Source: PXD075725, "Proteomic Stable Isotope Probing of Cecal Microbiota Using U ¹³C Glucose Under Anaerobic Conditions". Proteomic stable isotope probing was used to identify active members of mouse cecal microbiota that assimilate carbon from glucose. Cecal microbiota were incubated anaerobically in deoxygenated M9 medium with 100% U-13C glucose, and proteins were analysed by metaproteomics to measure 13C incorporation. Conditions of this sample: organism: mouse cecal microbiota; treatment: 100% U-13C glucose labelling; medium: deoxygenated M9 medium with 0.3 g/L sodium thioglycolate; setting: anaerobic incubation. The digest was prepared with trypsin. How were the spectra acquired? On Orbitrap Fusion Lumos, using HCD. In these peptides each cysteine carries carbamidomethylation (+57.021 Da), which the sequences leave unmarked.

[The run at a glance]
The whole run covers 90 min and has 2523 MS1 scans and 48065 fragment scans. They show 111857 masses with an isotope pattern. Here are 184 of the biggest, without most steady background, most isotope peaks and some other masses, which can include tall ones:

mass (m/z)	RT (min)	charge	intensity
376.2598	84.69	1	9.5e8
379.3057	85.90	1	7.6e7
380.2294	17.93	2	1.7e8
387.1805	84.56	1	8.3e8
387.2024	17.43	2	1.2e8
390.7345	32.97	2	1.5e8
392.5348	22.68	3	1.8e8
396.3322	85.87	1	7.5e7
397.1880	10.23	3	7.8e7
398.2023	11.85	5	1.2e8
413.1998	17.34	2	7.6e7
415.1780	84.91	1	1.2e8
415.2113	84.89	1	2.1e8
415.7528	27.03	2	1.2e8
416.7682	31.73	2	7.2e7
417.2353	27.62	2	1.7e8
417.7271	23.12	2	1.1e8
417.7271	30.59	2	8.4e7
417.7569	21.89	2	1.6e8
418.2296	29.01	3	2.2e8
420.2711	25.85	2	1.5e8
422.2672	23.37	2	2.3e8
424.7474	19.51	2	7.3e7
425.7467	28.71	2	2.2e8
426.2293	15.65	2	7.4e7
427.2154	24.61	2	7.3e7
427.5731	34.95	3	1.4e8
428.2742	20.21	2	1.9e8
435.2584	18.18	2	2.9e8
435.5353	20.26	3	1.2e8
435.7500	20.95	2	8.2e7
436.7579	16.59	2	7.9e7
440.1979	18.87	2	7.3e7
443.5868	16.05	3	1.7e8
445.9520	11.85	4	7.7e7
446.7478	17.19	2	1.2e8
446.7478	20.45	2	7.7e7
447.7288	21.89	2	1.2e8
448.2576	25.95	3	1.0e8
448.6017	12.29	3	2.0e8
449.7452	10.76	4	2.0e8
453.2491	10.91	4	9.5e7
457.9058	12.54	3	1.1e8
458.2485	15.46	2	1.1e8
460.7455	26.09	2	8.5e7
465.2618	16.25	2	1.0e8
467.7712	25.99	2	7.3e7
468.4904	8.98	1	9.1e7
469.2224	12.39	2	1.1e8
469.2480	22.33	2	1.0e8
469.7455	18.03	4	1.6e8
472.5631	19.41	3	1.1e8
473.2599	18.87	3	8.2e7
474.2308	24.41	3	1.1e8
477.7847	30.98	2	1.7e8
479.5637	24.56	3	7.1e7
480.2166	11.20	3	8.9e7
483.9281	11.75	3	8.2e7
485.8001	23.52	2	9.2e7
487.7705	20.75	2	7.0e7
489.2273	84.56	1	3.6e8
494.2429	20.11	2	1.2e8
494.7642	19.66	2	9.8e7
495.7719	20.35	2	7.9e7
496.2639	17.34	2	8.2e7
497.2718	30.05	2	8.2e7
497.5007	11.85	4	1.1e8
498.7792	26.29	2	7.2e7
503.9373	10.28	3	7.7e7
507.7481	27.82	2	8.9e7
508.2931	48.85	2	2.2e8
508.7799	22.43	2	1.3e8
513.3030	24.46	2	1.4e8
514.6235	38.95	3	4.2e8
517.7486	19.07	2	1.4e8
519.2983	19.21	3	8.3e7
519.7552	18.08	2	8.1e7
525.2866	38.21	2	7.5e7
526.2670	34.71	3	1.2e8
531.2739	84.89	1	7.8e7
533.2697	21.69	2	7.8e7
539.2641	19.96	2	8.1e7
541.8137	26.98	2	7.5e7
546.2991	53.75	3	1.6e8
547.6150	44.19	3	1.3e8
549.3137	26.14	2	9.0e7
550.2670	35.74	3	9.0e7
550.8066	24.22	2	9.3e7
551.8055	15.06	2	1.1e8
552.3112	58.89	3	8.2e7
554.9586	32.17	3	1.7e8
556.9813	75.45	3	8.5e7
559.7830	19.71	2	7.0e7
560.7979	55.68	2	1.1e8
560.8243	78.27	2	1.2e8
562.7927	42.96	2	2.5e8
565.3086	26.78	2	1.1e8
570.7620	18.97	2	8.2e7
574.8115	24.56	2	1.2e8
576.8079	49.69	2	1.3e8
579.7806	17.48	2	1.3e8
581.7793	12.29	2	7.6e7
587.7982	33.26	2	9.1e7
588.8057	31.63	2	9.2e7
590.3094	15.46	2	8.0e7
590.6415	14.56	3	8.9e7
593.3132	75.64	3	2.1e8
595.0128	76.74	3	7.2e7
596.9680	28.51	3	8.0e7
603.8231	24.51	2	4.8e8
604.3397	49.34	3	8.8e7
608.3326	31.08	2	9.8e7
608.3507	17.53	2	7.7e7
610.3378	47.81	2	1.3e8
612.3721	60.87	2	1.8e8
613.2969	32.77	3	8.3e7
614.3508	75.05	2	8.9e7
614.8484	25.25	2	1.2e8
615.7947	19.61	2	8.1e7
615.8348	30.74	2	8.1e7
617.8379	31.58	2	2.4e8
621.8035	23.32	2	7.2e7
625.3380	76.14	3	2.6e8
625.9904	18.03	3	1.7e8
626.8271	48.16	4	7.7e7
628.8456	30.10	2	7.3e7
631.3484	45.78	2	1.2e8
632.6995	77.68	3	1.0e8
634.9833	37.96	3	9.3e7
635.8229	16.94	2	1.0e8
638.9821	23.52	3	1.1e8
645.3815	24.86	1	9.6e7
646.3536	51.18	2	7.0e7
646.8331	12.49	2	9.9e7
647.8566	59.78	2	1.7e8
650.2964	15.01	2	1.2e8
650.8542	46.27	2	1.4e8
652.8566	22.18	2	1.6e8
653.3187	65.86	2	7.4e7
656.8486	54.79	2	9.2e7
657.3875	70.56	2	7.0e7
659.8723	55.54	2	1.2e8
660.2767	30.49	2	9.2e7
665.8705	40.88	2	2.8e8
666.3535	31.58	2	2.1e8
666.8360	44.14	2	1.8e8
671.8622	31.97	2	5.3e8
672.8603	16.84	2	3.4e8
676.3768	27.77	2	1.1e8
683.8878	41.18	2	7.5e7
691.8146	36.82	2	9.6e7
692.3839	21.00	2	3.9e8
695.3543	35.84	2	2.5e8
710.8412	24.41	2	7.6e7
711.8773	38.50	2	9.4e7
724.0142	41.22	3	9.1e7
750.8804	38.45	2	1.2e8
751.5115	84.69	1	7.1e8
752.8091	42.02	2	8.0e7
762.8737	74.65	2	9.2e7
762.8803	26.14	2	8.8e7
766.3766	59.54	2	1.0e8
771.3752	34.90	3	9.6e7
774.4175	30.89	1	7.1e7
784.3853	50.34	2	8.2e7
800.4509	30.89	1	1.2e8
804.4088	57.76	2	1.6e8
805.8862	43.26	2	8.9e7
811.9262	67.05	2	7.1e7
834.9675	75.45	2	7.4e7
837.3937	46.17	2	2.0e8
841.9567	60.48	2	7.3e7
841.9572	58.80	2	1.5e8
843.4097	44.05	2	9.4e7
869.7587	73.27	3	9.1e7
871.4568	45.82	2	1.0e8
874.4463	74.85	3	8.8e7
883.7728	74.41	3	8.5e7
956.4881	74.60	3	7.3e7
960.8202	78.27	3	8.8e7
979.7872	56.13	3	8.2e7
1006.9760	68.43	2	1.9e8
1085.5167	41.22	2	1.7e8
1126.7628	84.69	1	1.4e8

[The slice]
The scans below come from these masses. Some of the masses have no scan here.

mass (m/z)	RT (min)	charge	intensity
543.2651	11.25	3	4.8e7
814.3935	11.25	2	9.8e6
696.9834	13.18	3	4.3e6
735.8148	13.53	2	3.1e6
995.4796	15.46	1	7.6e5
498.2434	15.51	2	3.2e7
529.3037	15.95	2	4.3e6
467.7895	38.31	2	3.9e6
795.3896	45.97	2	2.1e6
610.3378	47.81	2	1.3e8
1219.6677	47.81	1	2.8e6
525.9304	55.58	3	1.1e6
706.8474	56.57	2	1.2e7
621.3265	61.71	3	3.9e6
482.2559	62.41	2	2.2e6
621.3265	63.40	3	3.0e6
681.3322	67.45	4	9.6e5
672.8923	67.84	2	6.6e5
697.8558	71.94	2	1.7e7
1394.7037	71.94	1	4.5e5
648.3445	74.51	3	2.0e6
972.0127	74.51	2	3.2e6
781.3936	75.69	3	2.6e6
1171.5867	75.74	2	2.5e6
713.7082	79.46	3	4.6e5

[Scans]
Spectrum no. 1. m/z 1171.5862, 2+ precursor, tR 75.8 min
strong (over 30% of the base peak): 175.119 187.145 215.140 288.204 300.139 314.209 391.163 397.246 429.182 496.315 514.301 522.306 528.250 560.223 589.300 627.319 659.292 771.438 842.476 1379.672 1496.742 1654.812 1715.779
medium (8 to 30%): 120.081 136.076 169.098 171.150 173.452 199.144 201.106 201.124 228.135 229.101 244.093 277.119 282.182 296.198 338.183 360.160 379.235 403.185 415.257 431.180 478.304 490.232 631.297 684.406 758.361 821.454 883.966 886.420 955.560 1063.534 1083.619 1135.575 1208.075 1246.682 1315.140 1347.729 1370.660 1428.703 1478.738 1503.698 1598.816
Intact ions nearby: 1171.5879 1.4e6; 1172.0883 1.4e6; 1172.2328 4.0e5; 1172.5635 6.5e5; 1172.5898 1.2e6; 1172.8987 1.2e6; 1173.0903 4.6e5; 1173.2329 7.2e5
ID: VVFDQVGTPTYAQDLADAIYR [90%]
Peak labels: [(120.081, "imm(F)"), (136.076, "imm(Y)"), (171.150, "a2"), (175.119, "y1"), (199.144, "b2"), (338.183, "y2"), (391.163, "internal FDQ"), (490.232, "internal VFDQ"), (522.306, "y4"), (589.300, "b5"), (821.454, "y7"), (1135.575, "y10"), (1478.738, "y13-H2O"), (1496.742, "y13"), (1654.812, "y15")]

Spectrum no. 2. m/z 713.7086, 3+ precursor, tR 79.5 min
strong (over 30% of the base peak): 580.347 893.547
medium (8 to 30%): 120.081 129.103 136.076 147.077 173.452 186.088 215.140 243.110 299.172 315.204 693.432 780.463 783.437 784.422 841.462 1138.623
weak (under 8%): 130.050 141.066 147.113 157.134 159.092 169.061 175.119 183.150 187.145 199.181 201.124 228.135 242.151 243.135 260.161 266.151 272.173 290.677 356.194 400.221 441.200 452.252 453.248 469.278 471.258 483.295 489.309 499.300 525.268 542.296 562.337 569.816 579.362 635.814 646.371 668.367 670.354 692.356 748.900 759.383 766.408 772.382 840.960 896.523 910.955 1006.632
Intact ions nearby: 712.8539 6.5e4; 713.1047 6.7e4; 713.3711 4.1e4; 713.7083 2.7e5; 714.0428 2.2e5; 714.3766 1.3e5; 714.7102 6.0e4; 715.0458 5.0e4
ID: ESELLALLCSHINEILER [90%]
Peak labels: [(175.119, "y1"), (400.221, "y3-NH3"), (441.200, "b4-H2O"), (635.814, "y10++"), (692.356, "y11++"), (748.900, "y12++"), (784.422, "y13++"), (840.960, "y14++"), (841.462, "y14++ isotope")]

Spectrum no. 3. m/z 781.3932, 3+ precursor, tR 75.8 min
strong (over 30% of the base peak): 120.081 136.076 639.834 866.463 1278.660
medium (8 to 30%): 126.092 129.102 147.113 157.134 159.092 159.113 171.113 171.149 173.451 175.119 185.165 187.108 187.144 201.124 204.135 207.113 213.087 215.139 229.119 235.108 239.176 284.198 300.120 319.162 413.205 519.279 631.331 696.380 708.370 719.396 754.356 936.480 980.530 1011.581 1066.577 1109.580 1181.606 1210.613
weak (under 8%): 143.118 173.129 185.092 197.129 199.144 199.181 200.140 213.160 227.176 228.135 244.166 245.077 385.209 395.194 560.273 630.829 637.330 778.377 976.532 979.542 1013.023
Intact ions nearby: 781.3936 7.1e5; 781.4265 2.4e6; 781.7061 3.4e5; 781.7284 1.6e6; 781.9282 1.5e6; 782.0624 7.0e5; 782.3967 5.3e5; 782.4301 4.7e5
ID: VVFDQVGTPTYAQDLADAIYR [90%]
Peak labels: [(120.081, "imm(F)"), (136.076, "imm(Y)"), (171.149, "a2"), (175.119, "y1"), (199.144, "b2"), (637.330, "y5"), (708.370, "y6"), (936.480, "y8")]

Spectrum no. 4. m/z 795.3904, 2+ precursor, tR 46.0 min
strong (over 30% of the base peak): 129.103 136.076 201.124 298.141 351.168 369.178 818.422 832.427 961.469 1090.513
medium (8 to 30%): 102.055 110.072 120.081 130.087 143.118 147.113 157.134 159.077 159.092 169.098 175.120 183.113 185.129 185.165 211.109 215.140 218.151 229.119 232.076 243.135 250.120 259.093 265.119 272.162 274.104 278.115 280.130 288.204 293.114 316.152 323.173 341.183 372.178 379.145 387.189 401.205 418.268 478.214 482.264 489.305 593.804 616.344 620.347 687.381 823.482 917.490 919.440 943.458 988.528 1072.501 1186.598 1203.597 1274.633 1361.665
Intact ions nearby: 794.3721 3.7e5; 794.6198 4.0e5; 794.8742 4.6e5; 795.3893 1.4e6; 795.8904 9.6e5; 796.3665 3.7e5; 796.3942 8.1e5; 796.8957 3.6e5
ID: unassigned

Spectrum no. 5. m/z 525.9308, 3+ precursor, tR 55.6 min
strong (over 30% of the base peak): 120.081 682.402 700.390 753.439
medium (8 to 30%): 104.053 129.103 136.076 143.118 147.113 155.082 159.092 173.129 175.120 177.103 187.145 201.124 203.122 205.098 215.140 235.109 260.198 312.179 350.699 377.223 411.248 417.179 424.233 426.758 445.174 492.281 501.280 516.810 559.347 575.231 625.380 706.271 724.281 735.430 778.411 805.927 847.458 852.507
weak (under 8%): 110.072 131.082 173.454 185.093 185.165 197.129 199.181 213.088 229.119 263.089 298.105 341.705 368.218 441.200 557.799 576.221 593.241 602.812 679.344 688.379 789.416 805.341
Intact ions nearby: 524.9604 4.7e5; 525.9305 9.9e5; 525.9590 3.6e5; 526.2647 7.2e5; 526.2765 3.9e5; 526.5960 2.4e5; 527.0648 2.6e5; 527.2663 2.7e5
ID: QADFMMVAGTIVHR [99%]
Peak labels: [(104.053, "imm(M)"), (110.072, "imm(H)"), (120.081, "imm(F)"), (175.120, "y1"), (187.145, "internal TI-CO"), (197.129, "internal TI-H2O"), (215.140, "internal TI"), (263.089, "internal MM"), (298.105, "b3-NH3"), (312.179, "y2"), (341.705, "y6++"), (368.218, "y7-H2O++"), (377.223, "y7++"), (411.248, "y3"), (426.758, "y8++"), (445.174, "b4-NH3"), (492.281, "y9++"), (557.799, "y10++"), (575.231, "b5-H2O"), (593.241, "b5"), (625.380, "y5"), (682.402, "y6"), (706.271, "b6-H2O"), (724.281, "b6"), (735.430, "y7-H2O"), (753.439, "y7"), (805.341, "b7-H2O"), (852.507, "y8")]

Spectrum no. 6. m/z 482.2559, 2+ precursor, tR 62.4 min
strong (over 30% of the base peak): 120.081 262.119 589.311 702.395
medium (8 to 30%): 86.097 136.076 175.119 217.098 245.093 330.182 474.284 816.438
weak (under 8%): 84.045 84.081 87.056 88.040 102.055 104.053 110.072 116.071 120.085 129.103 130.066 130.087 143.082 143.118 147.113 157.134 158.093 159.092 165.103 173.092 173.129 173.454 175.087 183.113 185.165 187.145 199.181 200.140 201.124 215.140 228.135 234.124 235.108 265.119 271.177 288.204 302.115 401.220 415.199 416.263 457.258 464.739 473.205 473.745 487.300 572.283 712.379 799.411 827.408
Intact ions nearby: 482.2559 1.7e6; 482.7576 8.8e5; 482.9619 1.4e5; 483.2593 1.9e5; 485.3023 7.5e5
ID: FNIDWLR [99%]
Peak labels: [(86.097, "imm(L/I)"), (87.056, "imm(N)"), (88.040, "imm(D)"), (120.081, "imm(F)"), (158.093, "y1-NH3"), (159.092, "imm(W)"), (175.119, "y1"), (200.140, "internal NI-CO"), (228.135, "internal NI"), (234.124, "a2"), (245.093, "b2-NH3"), (262.119, "b2"), (271.177, "y2-NH3"), (288.204, "y2"), (302.115, "internal DW"), (415.199, "internal IDW"), (457.258, "y3-NH3"), (473.205, "b4-NH3"), (473.745, "precursor-NH3++"), (474.284, "y3"), (572.283, "y4-NH3"), (589.311, "y4"), (702.395, "y5"), (799.411, "y6-NH3"), (816.438, "y6")]

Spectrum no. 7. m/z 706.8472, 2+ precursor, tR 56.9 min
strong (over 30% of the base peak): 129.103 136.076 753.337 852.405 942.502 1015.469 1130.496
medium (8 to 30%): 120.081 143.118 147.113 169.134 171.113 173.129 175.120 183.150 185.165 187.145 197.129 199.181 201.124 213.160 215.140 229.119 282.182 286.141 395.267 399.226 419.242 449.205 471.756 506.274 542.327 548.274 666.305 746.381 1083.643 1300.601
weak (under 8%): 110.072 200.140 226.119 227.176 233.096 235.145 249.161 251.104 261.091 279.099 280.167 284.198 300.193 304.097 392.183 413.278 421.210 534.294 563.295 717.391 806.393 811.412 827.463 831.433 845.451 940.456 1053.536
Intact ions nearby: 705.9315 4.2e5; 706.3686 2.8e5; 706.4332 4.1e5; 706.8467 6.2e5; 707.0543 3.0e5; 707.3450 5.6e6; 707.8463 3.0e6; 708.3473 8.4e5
ID: EMVLETFGAYPR [90%]
Peak labels: [(120.081, "imm(F)"), (136.076, "imm(Y)"), (175.120, "y1"), (233.096, "a2"), (261.091, "b2"), (506.274, "y4"), (563.295, "y5"), (811.412, "y7"), (940.456, "y8"), (1053.536, "y9")]
Probably mixed in: IGLDYVSCSPFR, 2+, precursor 707.35. Ions: b2 171.113, b3 284.198, b4 399.226, y3 419.242, y5 666.305, y6 753.337, y7 852.405, y8 1015.469, y9 1130.496, y11 1300.601

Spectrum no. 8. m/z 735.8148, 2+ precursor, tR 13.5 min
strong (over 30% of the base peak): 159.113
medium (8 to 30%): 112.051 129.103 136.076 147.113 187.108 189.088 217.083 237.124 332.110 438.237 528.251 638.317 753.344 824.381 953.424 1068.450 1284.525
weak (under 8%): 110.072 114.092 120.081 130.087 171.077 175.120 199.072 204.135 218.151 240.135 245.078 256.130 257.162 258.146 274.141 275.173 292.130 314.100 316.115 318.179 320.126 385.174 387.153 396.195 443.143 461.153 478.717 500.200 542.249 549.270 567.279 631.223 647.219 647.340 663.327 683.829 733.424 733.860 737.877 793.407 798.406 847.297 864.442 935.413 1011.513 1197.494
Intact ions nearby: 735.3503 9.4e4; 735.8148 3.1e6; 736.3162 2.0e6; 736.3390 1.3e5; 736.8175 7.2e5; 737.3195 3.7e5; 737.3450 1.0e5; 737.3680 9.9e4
ID: SVSEDEADAEYQK [99%]
Peak labels: [(129.103, "y1-H2O"), (130.087, "y1-NH3"), (136.076, "imm(Y)"), (147.113, "y1"), (159.113, "a2"), (187.108, "b2"), (189.088, "internal SE-CO"), (199.072, "internal SE-H2O"), (217.083, "internal SE"), (245.078, "internal ED"), (256.130, "b3-H2O"), (257.162, "y2-H2O"), (258.146, "y2-NH3"), (274.141, "b3"), (275.173, "y2"), (292.130, "internal YQ"), (314.100, "internal SED-H2O"), (316.115, "internal DEA"), (332.110, "internal SED"), (385.174, "b4-H2O"), (387.153, "internal EADA"), (438.237, "y3"), (461.153, "internal SEDE"), (500.200, "b5-H2O"), (549.270, "y4-H2O"), (567.279, "y4"), (638.317, "y5"), (753.344, "y6"), (824.381, "y7"), (935.413, "y8-H2O"), (953.424, "y8"), (1068.450, "y9"), (1197.494, "y10"), (1284.525, "y11")]

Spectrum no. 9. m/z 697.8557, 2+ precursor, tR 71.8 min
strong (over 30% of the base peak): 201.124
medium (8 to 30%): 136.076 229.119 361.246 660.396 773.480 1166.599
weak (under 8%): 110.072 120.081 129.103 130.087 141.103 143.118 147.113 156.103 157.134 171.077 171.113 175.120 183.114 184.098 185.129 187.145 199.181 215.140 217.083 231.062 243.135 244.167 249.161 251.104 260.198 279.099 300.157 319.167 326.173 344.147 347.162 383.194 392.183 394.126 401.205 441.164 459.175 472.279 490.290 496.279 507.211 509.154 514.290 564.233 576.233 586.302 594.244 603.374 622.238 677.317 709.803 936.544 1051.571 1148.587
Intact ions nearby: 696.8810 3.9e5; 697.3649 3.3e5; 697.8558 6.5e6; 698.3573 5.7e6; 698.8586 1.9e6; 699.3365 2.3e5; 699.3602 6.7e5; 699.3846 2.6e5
ID: DIDDYLGLETLK [99%]
Peak labels: [(129.103, "y1-H2O"), (130.087, "y1-NH3"), (136.076, "imm(Y)"), (143.118, "internal LG-CO"), (147.113, "y1"), (171.113, "internal LG"), (187.145, "internal TL-CO"), (201.124, "a2"), (215.140, "internal TL"), (229.119, "b2"), (231.062, "internal DD"), (243.135, "internal LE"), (251.104, "internal DY-CO"), (260.198, "y2"), (279.099, "internal DY"), (300.157, "internal GLE"), (344.147, "b3"), (361.246, "y3"), (392.183, "internal DYL"), (394.126, "internal DDY"), (401.205, "internal GLET"), (441.164, "b4-H2O"), (459.175, "b4"), (472.279, "y4-H2O"), (490.290, "y4"), (507.211, "internal IDDY"), (594.244, "a5"), (603.374, "y5"), (622.238, "b5"), (660.396, "y6"), (773.480, "y7"), (936.544, "y8"), (1051.571, "y9"), (1148.587, "y10-H2O"), (1166.599, "y10")]

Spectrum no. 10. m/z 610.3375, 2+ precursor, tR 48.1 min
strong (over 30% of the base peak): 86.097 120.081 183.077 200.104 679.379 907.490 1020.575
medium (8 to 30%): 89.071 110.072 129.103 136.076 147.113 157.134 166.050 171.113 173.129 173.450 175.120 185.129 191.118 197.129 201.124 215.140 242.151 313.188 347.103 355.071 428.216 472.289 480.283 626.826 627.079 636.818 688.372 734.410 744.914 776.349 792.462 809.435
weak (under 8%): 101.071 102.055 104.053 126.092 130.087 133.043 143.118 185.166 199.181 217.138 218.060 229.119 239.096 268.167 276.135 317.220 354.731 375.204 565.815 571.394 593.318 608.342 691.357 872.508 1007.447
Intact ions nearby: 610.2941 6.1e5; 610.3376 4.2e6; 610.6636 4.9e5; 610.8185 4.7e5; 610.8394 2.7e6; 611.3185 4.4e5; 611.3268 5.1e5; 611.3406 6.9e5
ID: AQIDLAQYGIK [99%]
Peak labels: [(86.097, "imm(L/I)"), (101.071, "imm(Q)"), (129.103, "y1-H2O"), (130.087, "y1-NH3"), (136.076, "imm(Y)"), (143.118, "internal GI-CO"), (147.113, "y1"), (157.134, "internal LA-CO"), (171.113, "internal GI"), (183.077, "b2-NH3"), (185.129, "internal LA"), (200.104, "b2"), (201.124, "internal ID-CO"), (229.119, "internal ID"), (242.151, "internal QI"), (313.188, "b3"), (317.220, "y3"), (428.216, "b4"), (480.283, "y4"), (565.815, "y10-H2O++"), (608.342, "y5"), (679.379, "y6"), (792.462, "y7"), (907.490, "y8"), (1020.575, "y9")]

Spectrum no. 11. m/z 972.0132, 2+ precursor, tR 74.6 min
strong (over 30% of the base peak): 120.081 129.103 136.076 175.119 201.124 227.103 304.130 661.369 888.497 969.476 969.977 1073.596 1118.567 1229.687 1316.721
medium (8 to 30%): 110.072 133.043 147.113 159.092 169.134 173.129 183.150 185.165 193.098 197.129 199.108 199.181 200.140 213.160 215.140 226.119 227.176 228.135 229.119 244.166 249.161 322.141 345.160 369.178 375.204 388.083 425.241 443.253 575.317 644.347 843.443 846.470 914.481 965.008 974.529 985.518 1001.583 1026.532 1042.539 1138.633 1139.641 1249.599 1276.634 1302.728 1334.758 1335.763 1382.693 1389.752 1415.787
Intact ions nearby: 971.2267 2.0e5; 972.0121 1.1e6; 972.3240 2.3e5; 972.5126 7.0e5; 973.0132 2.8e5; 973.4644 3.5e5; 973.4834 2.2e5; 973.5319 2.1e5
ID: LGNNEVSGVVQTAVSEALR [90%]
Peak labels: [(175.119, "y1"), (575.317, "y5"), (846.470, "y8"), (974.529, "y9"), (1073.596, "y10"), (1229.687, "y12"), (1316.721, "y13"), (1415.787, "y14")]

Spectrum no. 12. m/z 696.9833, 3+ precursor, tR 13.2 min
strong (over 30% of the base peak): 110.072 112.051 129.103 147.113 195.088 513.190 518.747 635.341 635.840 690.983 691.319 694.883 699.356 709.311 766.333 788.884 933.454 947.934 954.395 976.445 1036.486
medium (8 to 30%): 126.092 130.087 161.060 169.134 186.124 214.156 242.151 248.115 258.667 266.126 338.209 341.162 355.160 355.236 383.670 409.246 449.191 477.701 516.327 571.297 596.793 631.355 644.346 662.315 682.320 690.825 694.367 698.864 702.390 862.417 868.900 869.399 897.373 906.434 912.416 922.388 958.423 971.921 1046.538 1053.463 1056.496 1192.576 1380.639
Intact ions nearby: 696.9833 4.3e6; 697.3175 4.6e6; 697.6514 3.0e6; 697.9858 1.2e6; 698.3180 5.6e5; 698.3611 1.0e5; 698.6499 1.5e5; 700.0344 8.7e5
ID: HGASCPVGMGVSCSADRNVK [99%]
Peak labels: [(110.072, "imm(H)"), (129.103, "y1-H2O"), (130.087, "y1-NH3"), (147.113, "y1"), (195.088, "b2"), (248.115, "b3-H2O"), (258.667, "y4++"), (266.126, "b3"), (355.160, "b7++"), (383.670, "b8++"), (449.191, "b9++"), (477.701, "b10++"), (513.190, "b5"), (516.327, "y4"), (518.747, "y9++"), (596.793, "y11++"), (631.355, "y5"), (662.315, "y12++"), (690.825, "y13++"), (690.983, "precursor-H2O+++"), (691.319, "precursor-H2O+++ isotope"), (702.390, "y6"), (709.311, "b7"), (766.333, "b8"), (788.884, "y15++"), (868.900, "y16++"), (869.399, "y16++ isotope"), (897.373, "b9"), (912.416, "y17++"), (922.388, "b18++"), (947.934, "y18++"), (954.395, "b10"), (971.921, "b19++"), (976.445, "y19++"), (1036.486, "y9"), (1053.463, "b11"), (1192.576, "y11"), (1380.639, "y13")]

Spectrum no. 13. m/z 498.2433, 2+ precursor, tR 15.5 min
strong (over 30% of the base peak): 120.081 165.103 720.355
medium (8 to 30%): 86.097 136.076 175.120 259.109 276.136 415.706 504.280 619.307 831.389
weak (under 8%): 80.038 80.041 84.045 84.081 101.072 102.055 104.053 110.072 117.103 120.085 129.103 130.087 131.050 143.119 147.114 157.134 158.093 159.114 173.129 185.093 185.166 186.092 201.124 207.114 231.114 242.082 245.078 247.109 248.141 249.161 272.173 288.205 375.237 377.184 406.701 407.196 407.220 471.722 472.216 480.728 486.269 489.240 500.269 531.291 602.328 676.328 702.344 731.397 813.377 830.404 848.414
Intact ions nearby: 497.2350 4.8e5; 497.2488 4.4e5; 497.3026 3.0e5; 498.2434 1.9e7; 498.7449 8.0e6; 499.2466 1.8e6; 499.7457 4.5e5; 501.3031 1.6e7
ID: FQTDESLR [99%]
Peak labels: [(84.045, "imm(E-H2O)"), (86.097, "imm(L/I)"), (101.072, "imm(Q)"), (102.055, "imm(E)"), (120.081, "imm(F)"), (158.093, "y1-NH3"), (173.129, "internal SL-CO"), (175.120, "y1"), (201.124, "internal SL"), (245.078, "internal DE"), (248.141, "a2"), (259.109, "b2-NH3"), (276.136, "b2"), (288.205, "y2"), (375.237, "y3"), (377.184, "b3"), (415.706, "y7-H2O++"), (486.269, "y4-H2O"), (489.240, "precursor-H2O++"), (504.280, "y4"), (619.307, "y5"), (702.344, "y6-H2O"), (720.355, "y6"), (830.404, "y7-H2O"), (831.389, "y7-NH3"), (848.414, "y7")]

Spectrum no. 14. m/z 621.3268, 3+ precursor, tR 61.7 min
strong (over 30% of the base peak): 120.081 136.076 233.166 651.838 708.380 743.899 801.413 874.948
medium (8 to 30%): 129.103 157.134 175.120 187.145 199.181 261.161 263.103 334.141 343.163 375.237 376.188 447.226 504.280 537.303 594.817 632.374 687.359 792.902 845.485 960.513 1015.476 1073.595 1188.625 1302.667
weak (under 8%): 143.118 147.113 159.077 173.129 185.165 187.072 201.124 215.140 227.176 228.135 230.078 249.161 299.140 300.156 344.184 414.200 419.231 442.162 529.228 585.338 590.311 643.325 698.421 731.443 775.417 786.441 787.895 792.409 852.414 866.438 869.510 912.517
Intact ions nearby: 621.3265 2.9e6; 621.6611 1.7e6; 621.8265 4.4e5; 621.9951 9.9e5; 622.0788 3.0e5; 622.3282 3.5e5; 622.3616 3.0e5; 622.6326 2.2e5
ID: IFDALNDLDNVKESIR [50%] / IFDALNDIDNVKESIR [50%]
Leucine and isoleucine cannot be told apart here.
Peak labels, taking the likeliest candidate: [(120.081, "imm(F)"), (159.077, "internal DA-CO"), (173.129, "internal SI-CO"), (175.120, "y1"), (187.072, "internal DA"), (201.124, "internal SI"), (228.135, "internal LN"), (230.078, "internal ND"), (233.166, "a2"), (261.161, "b2"), (263.103, "internal FD"), (300.156, "internal DAL"), (334.141, "internal FDA"), (343.163, "internal LND"), (375.237, "y3"), (376.188, "b3"), (414.200, "internal DALN"), (419.231, "a4"), (447.226, "b4"), (504.280, "y4"), (537.303, "y9++"), (594.817, "y10++"), (632.374, "y5"), (643.325, "y11-NH3++"), (651.838, "y11++"), (708.380, "y12++"), (731.443, "y6"), (743.899, "y13++"), (787.895, "b14++"), (792.409, "y14-H2O++"), (792.902, "y14-NH3++"), (801.413, "y14++"), (845.485, "y7"), (866.438, "y15-NH3++"), (874.948, "y15++"), (960.513, "y8"), (1073.595, "y9"), (1188.625, "y10"), (1302.667, "y11")]

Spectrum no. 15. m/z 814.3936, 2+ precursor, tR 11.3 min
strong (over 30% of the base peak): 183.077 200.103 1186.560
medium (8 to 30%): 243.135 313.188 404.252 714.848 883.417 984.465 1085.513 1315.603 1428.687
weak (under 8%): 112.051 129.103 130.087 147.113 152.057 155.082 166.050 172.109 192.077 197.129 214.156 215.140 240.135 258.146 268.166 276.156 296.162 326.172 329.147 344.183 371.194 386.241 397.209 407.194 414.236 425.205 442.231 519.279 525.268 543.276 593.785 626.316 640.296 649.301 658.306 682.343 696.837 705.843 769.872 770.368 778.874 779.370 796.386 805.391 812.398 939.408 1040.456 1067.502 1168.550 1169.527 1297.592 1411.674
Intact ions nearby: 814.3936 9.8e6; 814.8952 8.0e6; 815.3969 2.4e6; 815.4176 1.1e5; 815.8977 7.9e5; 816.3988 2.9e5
ID: AQIETTTSNYDKEK [99%]
Peak labels: [(129.103, "y1-H2O"), (130.087, "y1-NH3"), (147.113, "y1"), (172.109, "a2"), (183.077, "b2-NH3"), (200.103, "b2"), (215.140, "internal IE-CO"), (243.135, "internal IE"), (258.146, "y2-H2O"), (276.156, "y2"), (296.162, "b3-NH3"), (313.188, "b3"), (326.172, "internal IET-H2O"), (344.183, "internal IET"), (371.194, "internal QIE"), (386.241, "y3-H2O"), (404.252, "y3"), (407.194, "internal YDK"), (414.236, "a4"), (425.205, "b4-NH3"), (442.231, "b4"), (519.279, "y4"), (525.268, "b5-H2O"), (543.276, "b5"), (593.785, "y10++"), (626.316, "b6-H2O"), (649.301, "y11-H2O++"), (658.306, "y11++"), (682.343, "y5"), (705.843, "y12-H2O++"), (714.848, "y12++"), (769.872, "y13-H2O++"), (770.368, "y13-NH3++"), (778.874, "y13++"), (779.370, "y13++ isotope"), (796.386, "y6"), (805.391, "precursor-H2O++"), (883.417, "y7"), (984.465, "y8"), (1067.502, "y9-H2O"), (1085.513, "y9"), (1168.550, "y10-H2O"), (1169.527, "y10-NH3"), (1186.560, "y10"), (1297.592, "y11-H2O"), (1315.603, "y11"), (1411.674, "y12-NH3"), (1428.687, "y12")]

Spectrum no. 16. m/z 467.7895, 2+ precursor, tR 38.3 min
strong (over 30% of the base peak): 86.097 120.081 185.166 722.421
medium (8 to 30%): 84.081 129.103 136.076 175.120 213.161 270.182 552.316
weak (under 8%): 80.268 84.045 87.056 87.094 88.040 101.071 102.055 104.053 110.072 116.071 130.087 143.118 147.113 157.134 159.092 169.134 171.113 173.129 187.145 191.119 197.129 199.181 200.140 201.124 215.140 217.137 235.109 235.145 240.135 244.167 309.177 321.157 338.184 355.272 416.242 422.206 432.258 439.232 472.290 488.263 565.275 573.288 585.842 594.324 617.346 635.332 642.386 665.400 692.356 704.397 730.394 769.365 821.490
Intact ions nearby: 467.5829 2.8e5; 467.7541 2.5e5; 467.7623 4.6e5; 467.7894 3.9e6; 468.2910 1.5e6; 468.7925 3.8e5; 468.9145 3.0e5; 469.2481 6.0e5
ID: LVGLITYR [99%]
Peak labels: [(86.097, "imm(L/I)"), (136.076, "imm(Y)"), (143.118, "internal GL-CO"), (171.113, "internal GL"), (175.120, "y1"), (185.166, "a2"), (187.145, "internal IT-CO"), (197.129, "internal IT-H2O"), (213.161, "b2"), (215.140, "internal IT"), (270.182, "b3"), (321.157, "y2-NH3"), (338.184, "y2"), (422.206, "y3-NH3"), (439.232, "y3"), (552.316, "y4"), (665.400, "y5"), (722.421, "y6"), (821.490, "y7")]

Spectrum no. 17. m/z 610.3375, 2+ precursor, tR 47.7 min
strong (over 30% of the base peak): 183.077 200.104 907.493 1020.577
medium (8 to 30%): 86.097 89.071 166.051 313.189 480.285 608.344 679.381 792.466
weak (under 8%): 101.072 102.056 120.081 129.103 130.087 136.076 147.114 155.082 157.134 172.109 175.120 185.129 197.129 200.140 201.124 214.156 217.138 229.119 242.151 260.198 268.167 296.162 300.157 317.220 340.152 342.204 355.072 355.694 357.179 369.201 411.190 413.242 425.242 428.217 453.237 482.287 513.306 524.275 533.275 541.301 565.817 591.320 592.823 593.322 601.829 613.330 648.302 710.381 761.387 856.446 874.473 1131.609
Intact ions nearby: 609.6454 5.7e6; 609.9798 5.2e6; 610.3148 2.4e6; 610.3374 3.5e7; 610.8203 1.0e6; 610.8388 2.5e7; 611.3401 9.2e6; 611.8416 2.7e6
Same precursor as scan 10 and at about the same time. Recurring here: that scan's y1, y3, y4, y5, y6, y7, y8 and y9.
ID: AQIDLAQYGIK [99%]
Peak labels: [(86.097, "imm(L/I)"), (101.072, "imm(Q)"), (129.103, "y1-H2O"), (130.087, "y1-NH3"), (136.076, "imm(Y)"), (147.114, "y1"), (157.134, "internal LA-CO"), (172.109, "a2"), (183.077, "b2-NH3"), (185.129, "internal LA"), (200.104, "b2"), (201.124, "internal ID-CO"), (214.156, "internal QI-CO"), (229.119, "internal ID"), (242.151, "internal QI"), (260.198, "y2"), (296.162, "b3-NH3"), (300.157, "internal DLA"), (313.189, "b3"), (317.220, "y3"), (342.204, "internal IDL"), (357.179, "internal QID"), (411.190, "b4-NH3"), (413.242, "internal IDLA"), (428.217, "b4"), (480.285, "y4"), (513.306, "a5"), (524.275, "b5-NH3"), (541.301, "b5"), (565.817, "y10-H2O++"), (591.320, "y5-NH3"), (601.829, "precursor-NH3++"), (608.344, "y5"), (679.381, "y6"), (792.466, "y7"), (907.493, "y8"), (1020.577, "y9"), (1131.609, "y10-NH3")]
Probably mixed in: AKVDALEEFNPMLGHR, 3+, precursor 609.65. Ions: y1 175.120, b2 200.140, y3 369.201, y4 482.287, y5 613.330, y6 710.381, b8 856.446

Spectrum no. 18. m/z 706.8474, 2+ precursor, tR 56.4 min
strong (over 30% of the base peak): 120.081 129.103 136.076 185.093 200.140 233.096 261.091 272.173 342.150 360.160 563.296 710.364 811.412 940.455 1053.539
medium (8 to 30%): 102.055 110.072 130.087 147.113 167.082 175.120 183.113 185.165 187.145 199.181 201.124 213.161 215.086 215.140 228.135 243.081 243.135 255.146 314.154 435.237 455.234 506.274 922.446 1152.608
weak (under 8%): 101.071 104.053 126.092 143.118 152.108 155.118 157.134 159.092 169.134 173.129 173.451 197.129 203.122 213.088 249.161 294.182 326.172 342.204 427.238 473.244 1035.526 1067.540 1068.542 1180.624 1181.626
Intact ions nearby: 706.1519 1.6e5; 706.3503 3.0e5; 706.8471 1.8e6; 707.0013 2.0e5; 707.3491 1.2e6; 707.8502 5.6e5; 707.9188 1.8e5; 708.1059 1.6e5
The same precursor as scan 7 and at about the same time. Recurring here: that scan's b2, y1, y4, y5, y7, y8 and y9.
ID: EMVLETFGAYPR [99%]
Peak labels: [(102.055, "a1"), (104.053, "imm(M)"), (120.081, "imm(F)"), (136.076, "imm(Y)"), (175.120, "y1"), (185.165, "internal VL-CO"), (213.161, "internal VL"), (215.140, "internal LE-CO"), (233.096, "a2"), (243.081, "b2-H2O"), (243.135, "internal LE"), (255.146, "y2-NH3"), (261.091, "b2"), (272.173, "y2"), (342.150, "b3-H2O"), (342.204, "internal VLE"), (360.160, "b3"), (435.237, "y3"), (455.234, "b4-H2O"), (473.244, "b4"), (506.274, "y4"), (563.296, "y5"), (710.364, "y6"), (811.412, "y7"), (922.446, "y8-H2O"), (940.455, "y8"), (1035.526, "y9-H2O"), (1053.539, "y9"), (1152.608, "y10")]

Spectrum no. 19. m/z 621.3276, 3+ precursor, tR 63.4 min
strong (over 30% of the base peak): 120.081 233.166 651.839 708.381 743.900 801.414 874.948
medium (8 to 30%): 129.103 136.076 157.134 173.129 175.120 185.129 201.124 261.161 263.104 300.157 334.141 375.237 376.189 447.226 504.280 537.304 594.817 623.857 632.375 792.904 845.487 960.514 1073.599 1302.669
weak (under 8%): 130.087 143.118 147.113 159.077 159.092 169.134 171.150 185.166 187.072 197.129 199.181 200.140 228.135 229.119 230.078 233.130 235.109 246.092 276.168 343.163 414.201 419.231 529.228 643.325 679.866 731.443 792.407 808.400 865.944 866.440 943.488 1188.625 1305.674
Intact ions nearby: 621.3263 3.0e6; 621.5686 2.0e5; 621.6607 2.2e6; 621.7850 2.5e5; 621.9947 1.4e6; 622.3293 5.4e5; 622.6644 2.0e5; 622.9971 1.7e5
ID: IFDALNDLDNVKESIR [50%] / IFDALNDIDNVKESIR [50%]
Leucine and isoleucine cannot be told apart here.
Peak labels, taking the likeliest candidate: [(120.081, "imm(F)"), (157.134, "internal AL-CO"), (159.077, "internal DA-CO"), (173.129, "internal SI-CO"), (175.120, "y1"), (185.129, "internal AL"), (187.072, "internal DA"), (200.140, "internal LN-CO"), (201.124, "internal SI"), (228.135, "internal LN"), (229.119, "internal DL"), (230.078, "internal ND"), (233.166, "a2"), (235.109, "internal FD-CO"), (261.161, "b2"), (263.104, "internal FD"), (300.157, "internal DAL"), (334.141, "internal FDA"), (343.163, "internal LND"), (375.237, "y3"), (376.189, "b3"), (414.201, "internal DALN"), (419.231, "a4"), (447.226, "b4"), (504.280, "y4"), (537.304, "y9++"), (594.817, "y10++"), (632.375, "y5"), (643.325, "y11-NH3++"), (651.839, "y11++"), (708.381, "y12++"), (731.443, "y6"), (743.900, "y13++"), (792.407, "y14-H2O++"), (792.904, "y14-NH3++"), (801.414, "y14++"), (845.487, "y7"), (865.944, "y15-H2O++"), (866.440, "y15-NH3++"), (874.948, "y15++"), (943.488, "y8-NH3"), (960.514, "y8"), (1073.599, "y9"), (1188.625, "y10"), (1302.669, "y11")]

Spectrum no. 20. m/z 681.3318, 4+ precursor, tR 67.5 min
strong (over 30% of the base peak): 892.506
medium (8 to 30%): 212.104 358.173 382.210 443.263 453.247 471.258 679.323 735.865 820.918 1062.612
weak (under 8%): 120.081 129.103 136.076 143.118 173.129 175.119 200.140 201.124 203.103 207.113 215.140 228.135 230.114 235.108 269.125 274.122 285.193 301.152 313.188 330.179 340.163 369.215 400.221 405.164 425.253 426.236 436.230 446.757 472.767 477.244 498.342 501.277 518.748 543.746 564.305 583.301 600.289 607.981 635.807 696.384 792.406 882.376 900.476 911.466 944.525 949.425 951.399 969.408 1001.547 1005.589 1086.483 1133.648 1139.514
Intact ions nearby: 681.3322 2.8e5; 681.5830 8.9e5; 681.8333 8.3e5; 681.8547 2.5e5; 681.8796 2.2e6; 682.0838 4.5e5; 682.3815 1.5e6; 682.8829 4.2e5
ID: GAYRFDGDSLGILSAIHEQSSDIDR [90%]
Peak labels: [(120.081, "imm(F)"), (136.076, "imm(Y)"), (175.119, "y1"), (274.122, "b3-H2O"), (543.746, "y9++"), (600.289, "y10++"), (635.807, "y11++"), (679.323, "y12++"), (735.865, "y13++"), (792.406, "y14++"), (820.918, "y15++"), (882.376, "b8"), (949.425, "y8"), (951.399, "b9-H2O"), (969.408, "b9"), (1086.483, "y9"), (1139.514, "b11")]

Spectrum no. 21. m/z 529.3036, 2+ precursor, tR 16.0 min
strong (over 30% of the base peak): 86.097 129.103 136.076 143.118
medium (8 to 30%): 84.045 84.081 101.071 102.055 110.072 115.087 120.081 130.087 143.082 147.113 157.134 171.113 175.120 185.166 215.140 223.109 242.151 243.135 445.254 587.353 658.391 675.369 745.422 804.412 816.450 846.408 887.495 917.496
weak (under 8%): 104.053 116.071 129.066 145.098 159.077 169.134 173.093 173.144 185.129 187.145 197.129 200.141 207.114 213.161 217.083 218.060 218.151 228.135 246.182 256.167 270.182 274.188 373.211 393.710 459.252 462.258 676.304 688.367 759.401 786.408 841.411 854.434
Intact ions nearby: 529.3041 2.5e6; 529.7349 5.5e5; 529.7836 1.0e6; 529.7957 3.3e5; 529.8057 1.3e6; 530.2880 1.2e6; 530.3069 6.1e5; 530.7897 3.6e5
ID: GIAASAGVNVAK [99%]
Peak labels: [(84.081, "imm(K-NH3)"), (86.097, "imm(L/I)"), (129.103, "y1-H2O"), (130.087, "y1-NH3"), (143.118, "a2"), (147.113, "y1"), (171.113, "b2"), (200.141, "y2-H2O"), (218.151, "y2"), (228.135, "internal AGV"), (242.151, "b3"), (256.167, "internal IAA"), (587.353, "y6"), (658.391, "y7"), (745.422, "y8"), (887.495, "y10")]

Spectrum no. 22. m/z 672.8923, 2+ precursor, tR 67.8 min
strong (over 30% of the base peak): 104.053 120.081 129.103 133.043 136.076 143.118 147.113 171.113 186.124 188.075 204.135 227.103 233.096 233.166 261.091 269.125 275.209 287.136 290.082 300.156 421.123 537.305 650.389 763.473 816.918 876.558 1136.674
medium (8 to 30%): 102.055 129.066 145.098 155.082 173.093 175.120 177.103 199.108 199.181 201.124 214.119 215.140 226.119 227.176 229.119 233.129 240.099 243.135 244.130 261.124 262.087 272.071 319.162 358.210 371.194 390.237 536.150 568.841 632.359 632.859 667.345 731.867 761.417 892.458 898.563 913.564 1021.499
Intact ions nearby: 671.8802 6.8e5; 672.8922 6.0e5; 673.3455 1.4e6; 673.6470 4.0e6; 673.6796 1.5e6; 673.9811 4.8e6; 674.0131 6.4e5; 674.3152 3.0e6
ID: GFLEVETPVLIK [60%] / TIVERLNRSAGK with an M+1 precursor [15%] / something unlisted [25%]
The evidence is split between these peptides.
Peak labels, taking the likeliest candidate: [(102.055, "imm(E)"), (120.081, "imm(F)"), (129.103, "y1-H2O"), (147.113, "y1"), (177.103, "a2"), (898.563, "y8")]
Probably mixed in: MECEMDSPYILLFDKK, 3+, precursor 673.65. Ions: b2 261.091, y2 275.209, y3 390.237, b3 421.123, y4 537.305, y5 650.389, y6 763.473, y7 876.558, y9 1136.674

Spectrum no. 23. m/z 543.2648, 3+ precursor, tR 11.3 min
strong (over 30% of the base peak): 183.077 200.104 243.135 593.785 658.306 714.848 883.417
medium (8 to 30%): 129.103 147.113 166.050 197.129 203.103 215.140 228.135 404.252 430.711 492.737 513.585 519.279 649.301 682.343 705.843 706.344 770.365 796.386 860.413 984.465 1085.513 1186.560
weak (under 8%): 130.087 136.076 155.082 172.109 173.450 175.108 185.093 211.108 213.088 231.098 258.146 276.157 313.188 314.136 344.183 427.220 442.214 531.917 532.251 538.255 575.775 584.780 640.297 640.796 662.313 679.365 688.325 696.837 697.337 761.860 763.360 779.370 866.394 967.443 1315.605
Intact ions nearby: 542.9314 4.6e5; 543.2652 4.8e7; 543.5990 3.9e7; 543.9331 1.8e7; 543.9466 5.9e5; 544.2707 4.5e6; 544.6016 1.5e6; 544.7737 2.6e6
The same neutral mass as scan 15, in a different charge state and at about the same time. Recurring here: scan 15's y7, y8, y9, y10, y10++, y11, y11++ and y12++.
ID: AQIETTTSNYDKEK [99%]
Peak labels: [(129.103, "y1-H2O"), (130.087, "y1-NH3"), (136.076, "imm(Y)"), (147.113, "y1"), (172.109, "a2"), (175.108, "internal TT-CO"), (183.077, "b2-NH3"), (185.093, "internal TT-H2O"), (200.104, "b2"), (203.103, "internal TT"), (213.088, "internal ET-H2O"), (215.140, "internal IE-CO"), (231.098, "internal ET"), (243.135, "internal IE"), (258.146, "y2-H2O"), (276.157, "y2"), (313.188, "b3"), (344.183, "internal IET"), (404.252, "y3"), (442.214, "y7++"), (492.737, "y8++"), (519.279, "y4"), (584.780, "y10-H2O++"), (593.785, "y10++"), (649.301, "y11-H2O++"), (658.306, "y11++"), (682.343, "y5"), (705.843, "y12-H2O++"), (706.344, "y12-H2O++ isotope"), (714.848, "y12++"), (770.365, "y13-NH3++"), (796.386, "y6"), (866.394, "y7-NH3"), (883.417, "y7"), (967.443, "y8-NH3"), (984.465, "y8"), (1085.513, "y9"), (1186.560, "y10"), (1315.605, "y11")]

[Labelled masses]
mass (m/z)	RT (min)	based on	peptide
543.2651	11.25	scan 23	AQIETTTSNYDKEK
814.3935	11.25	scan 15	AQIETTTSNYDKEK
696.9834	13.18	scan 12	HGASCPVGMGVSCSADRNVK
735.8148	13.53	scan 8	SVSEDEADAEYQK
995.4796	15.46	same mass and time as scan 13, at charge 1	FQTDESLR
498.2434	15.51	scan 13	FQTDESLR
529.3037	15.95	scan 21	GIAASAGVNVAK
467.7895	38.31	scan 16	LVGLITYR
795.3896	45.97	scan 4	unknown
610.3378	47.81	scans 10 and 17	AQIDLAQYGIK
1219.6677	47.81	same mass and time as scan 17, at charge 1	AQIDLAQYGIK
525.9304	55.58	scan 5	QADFMMVAGTIVHR
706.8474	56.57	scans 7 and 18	EMVLETFGAYPR
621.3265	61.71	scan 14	IFDALNDLDNVKESIR (I or L uncertain)
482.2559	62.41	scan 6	FNIDWLR
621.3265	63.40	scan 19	IFDALNDLDNVKESIR (I or L uncertain)
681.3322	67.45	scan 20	GAYRFDGDSLGILSAIHEQSSDIDR
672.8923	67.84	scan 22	GFLEVETPVLIK (uncertain)
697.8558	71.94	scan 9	DIDDYLGLETLK
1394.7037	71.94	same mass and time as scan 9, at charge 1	DIDDYLGLETLK
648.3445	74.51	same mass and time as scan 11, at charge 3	LGNNEVSGVVQTAVSEALR
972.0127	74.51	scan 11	LGNNEVSGVVQTAVSEALR
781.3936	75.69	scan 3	VVFDQVGTPTYAQDLADAIYR
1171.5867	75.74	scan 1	VVFDQVGTPTYAQDLADAIYR
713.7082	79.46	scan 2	ESELLALLCSHINEILER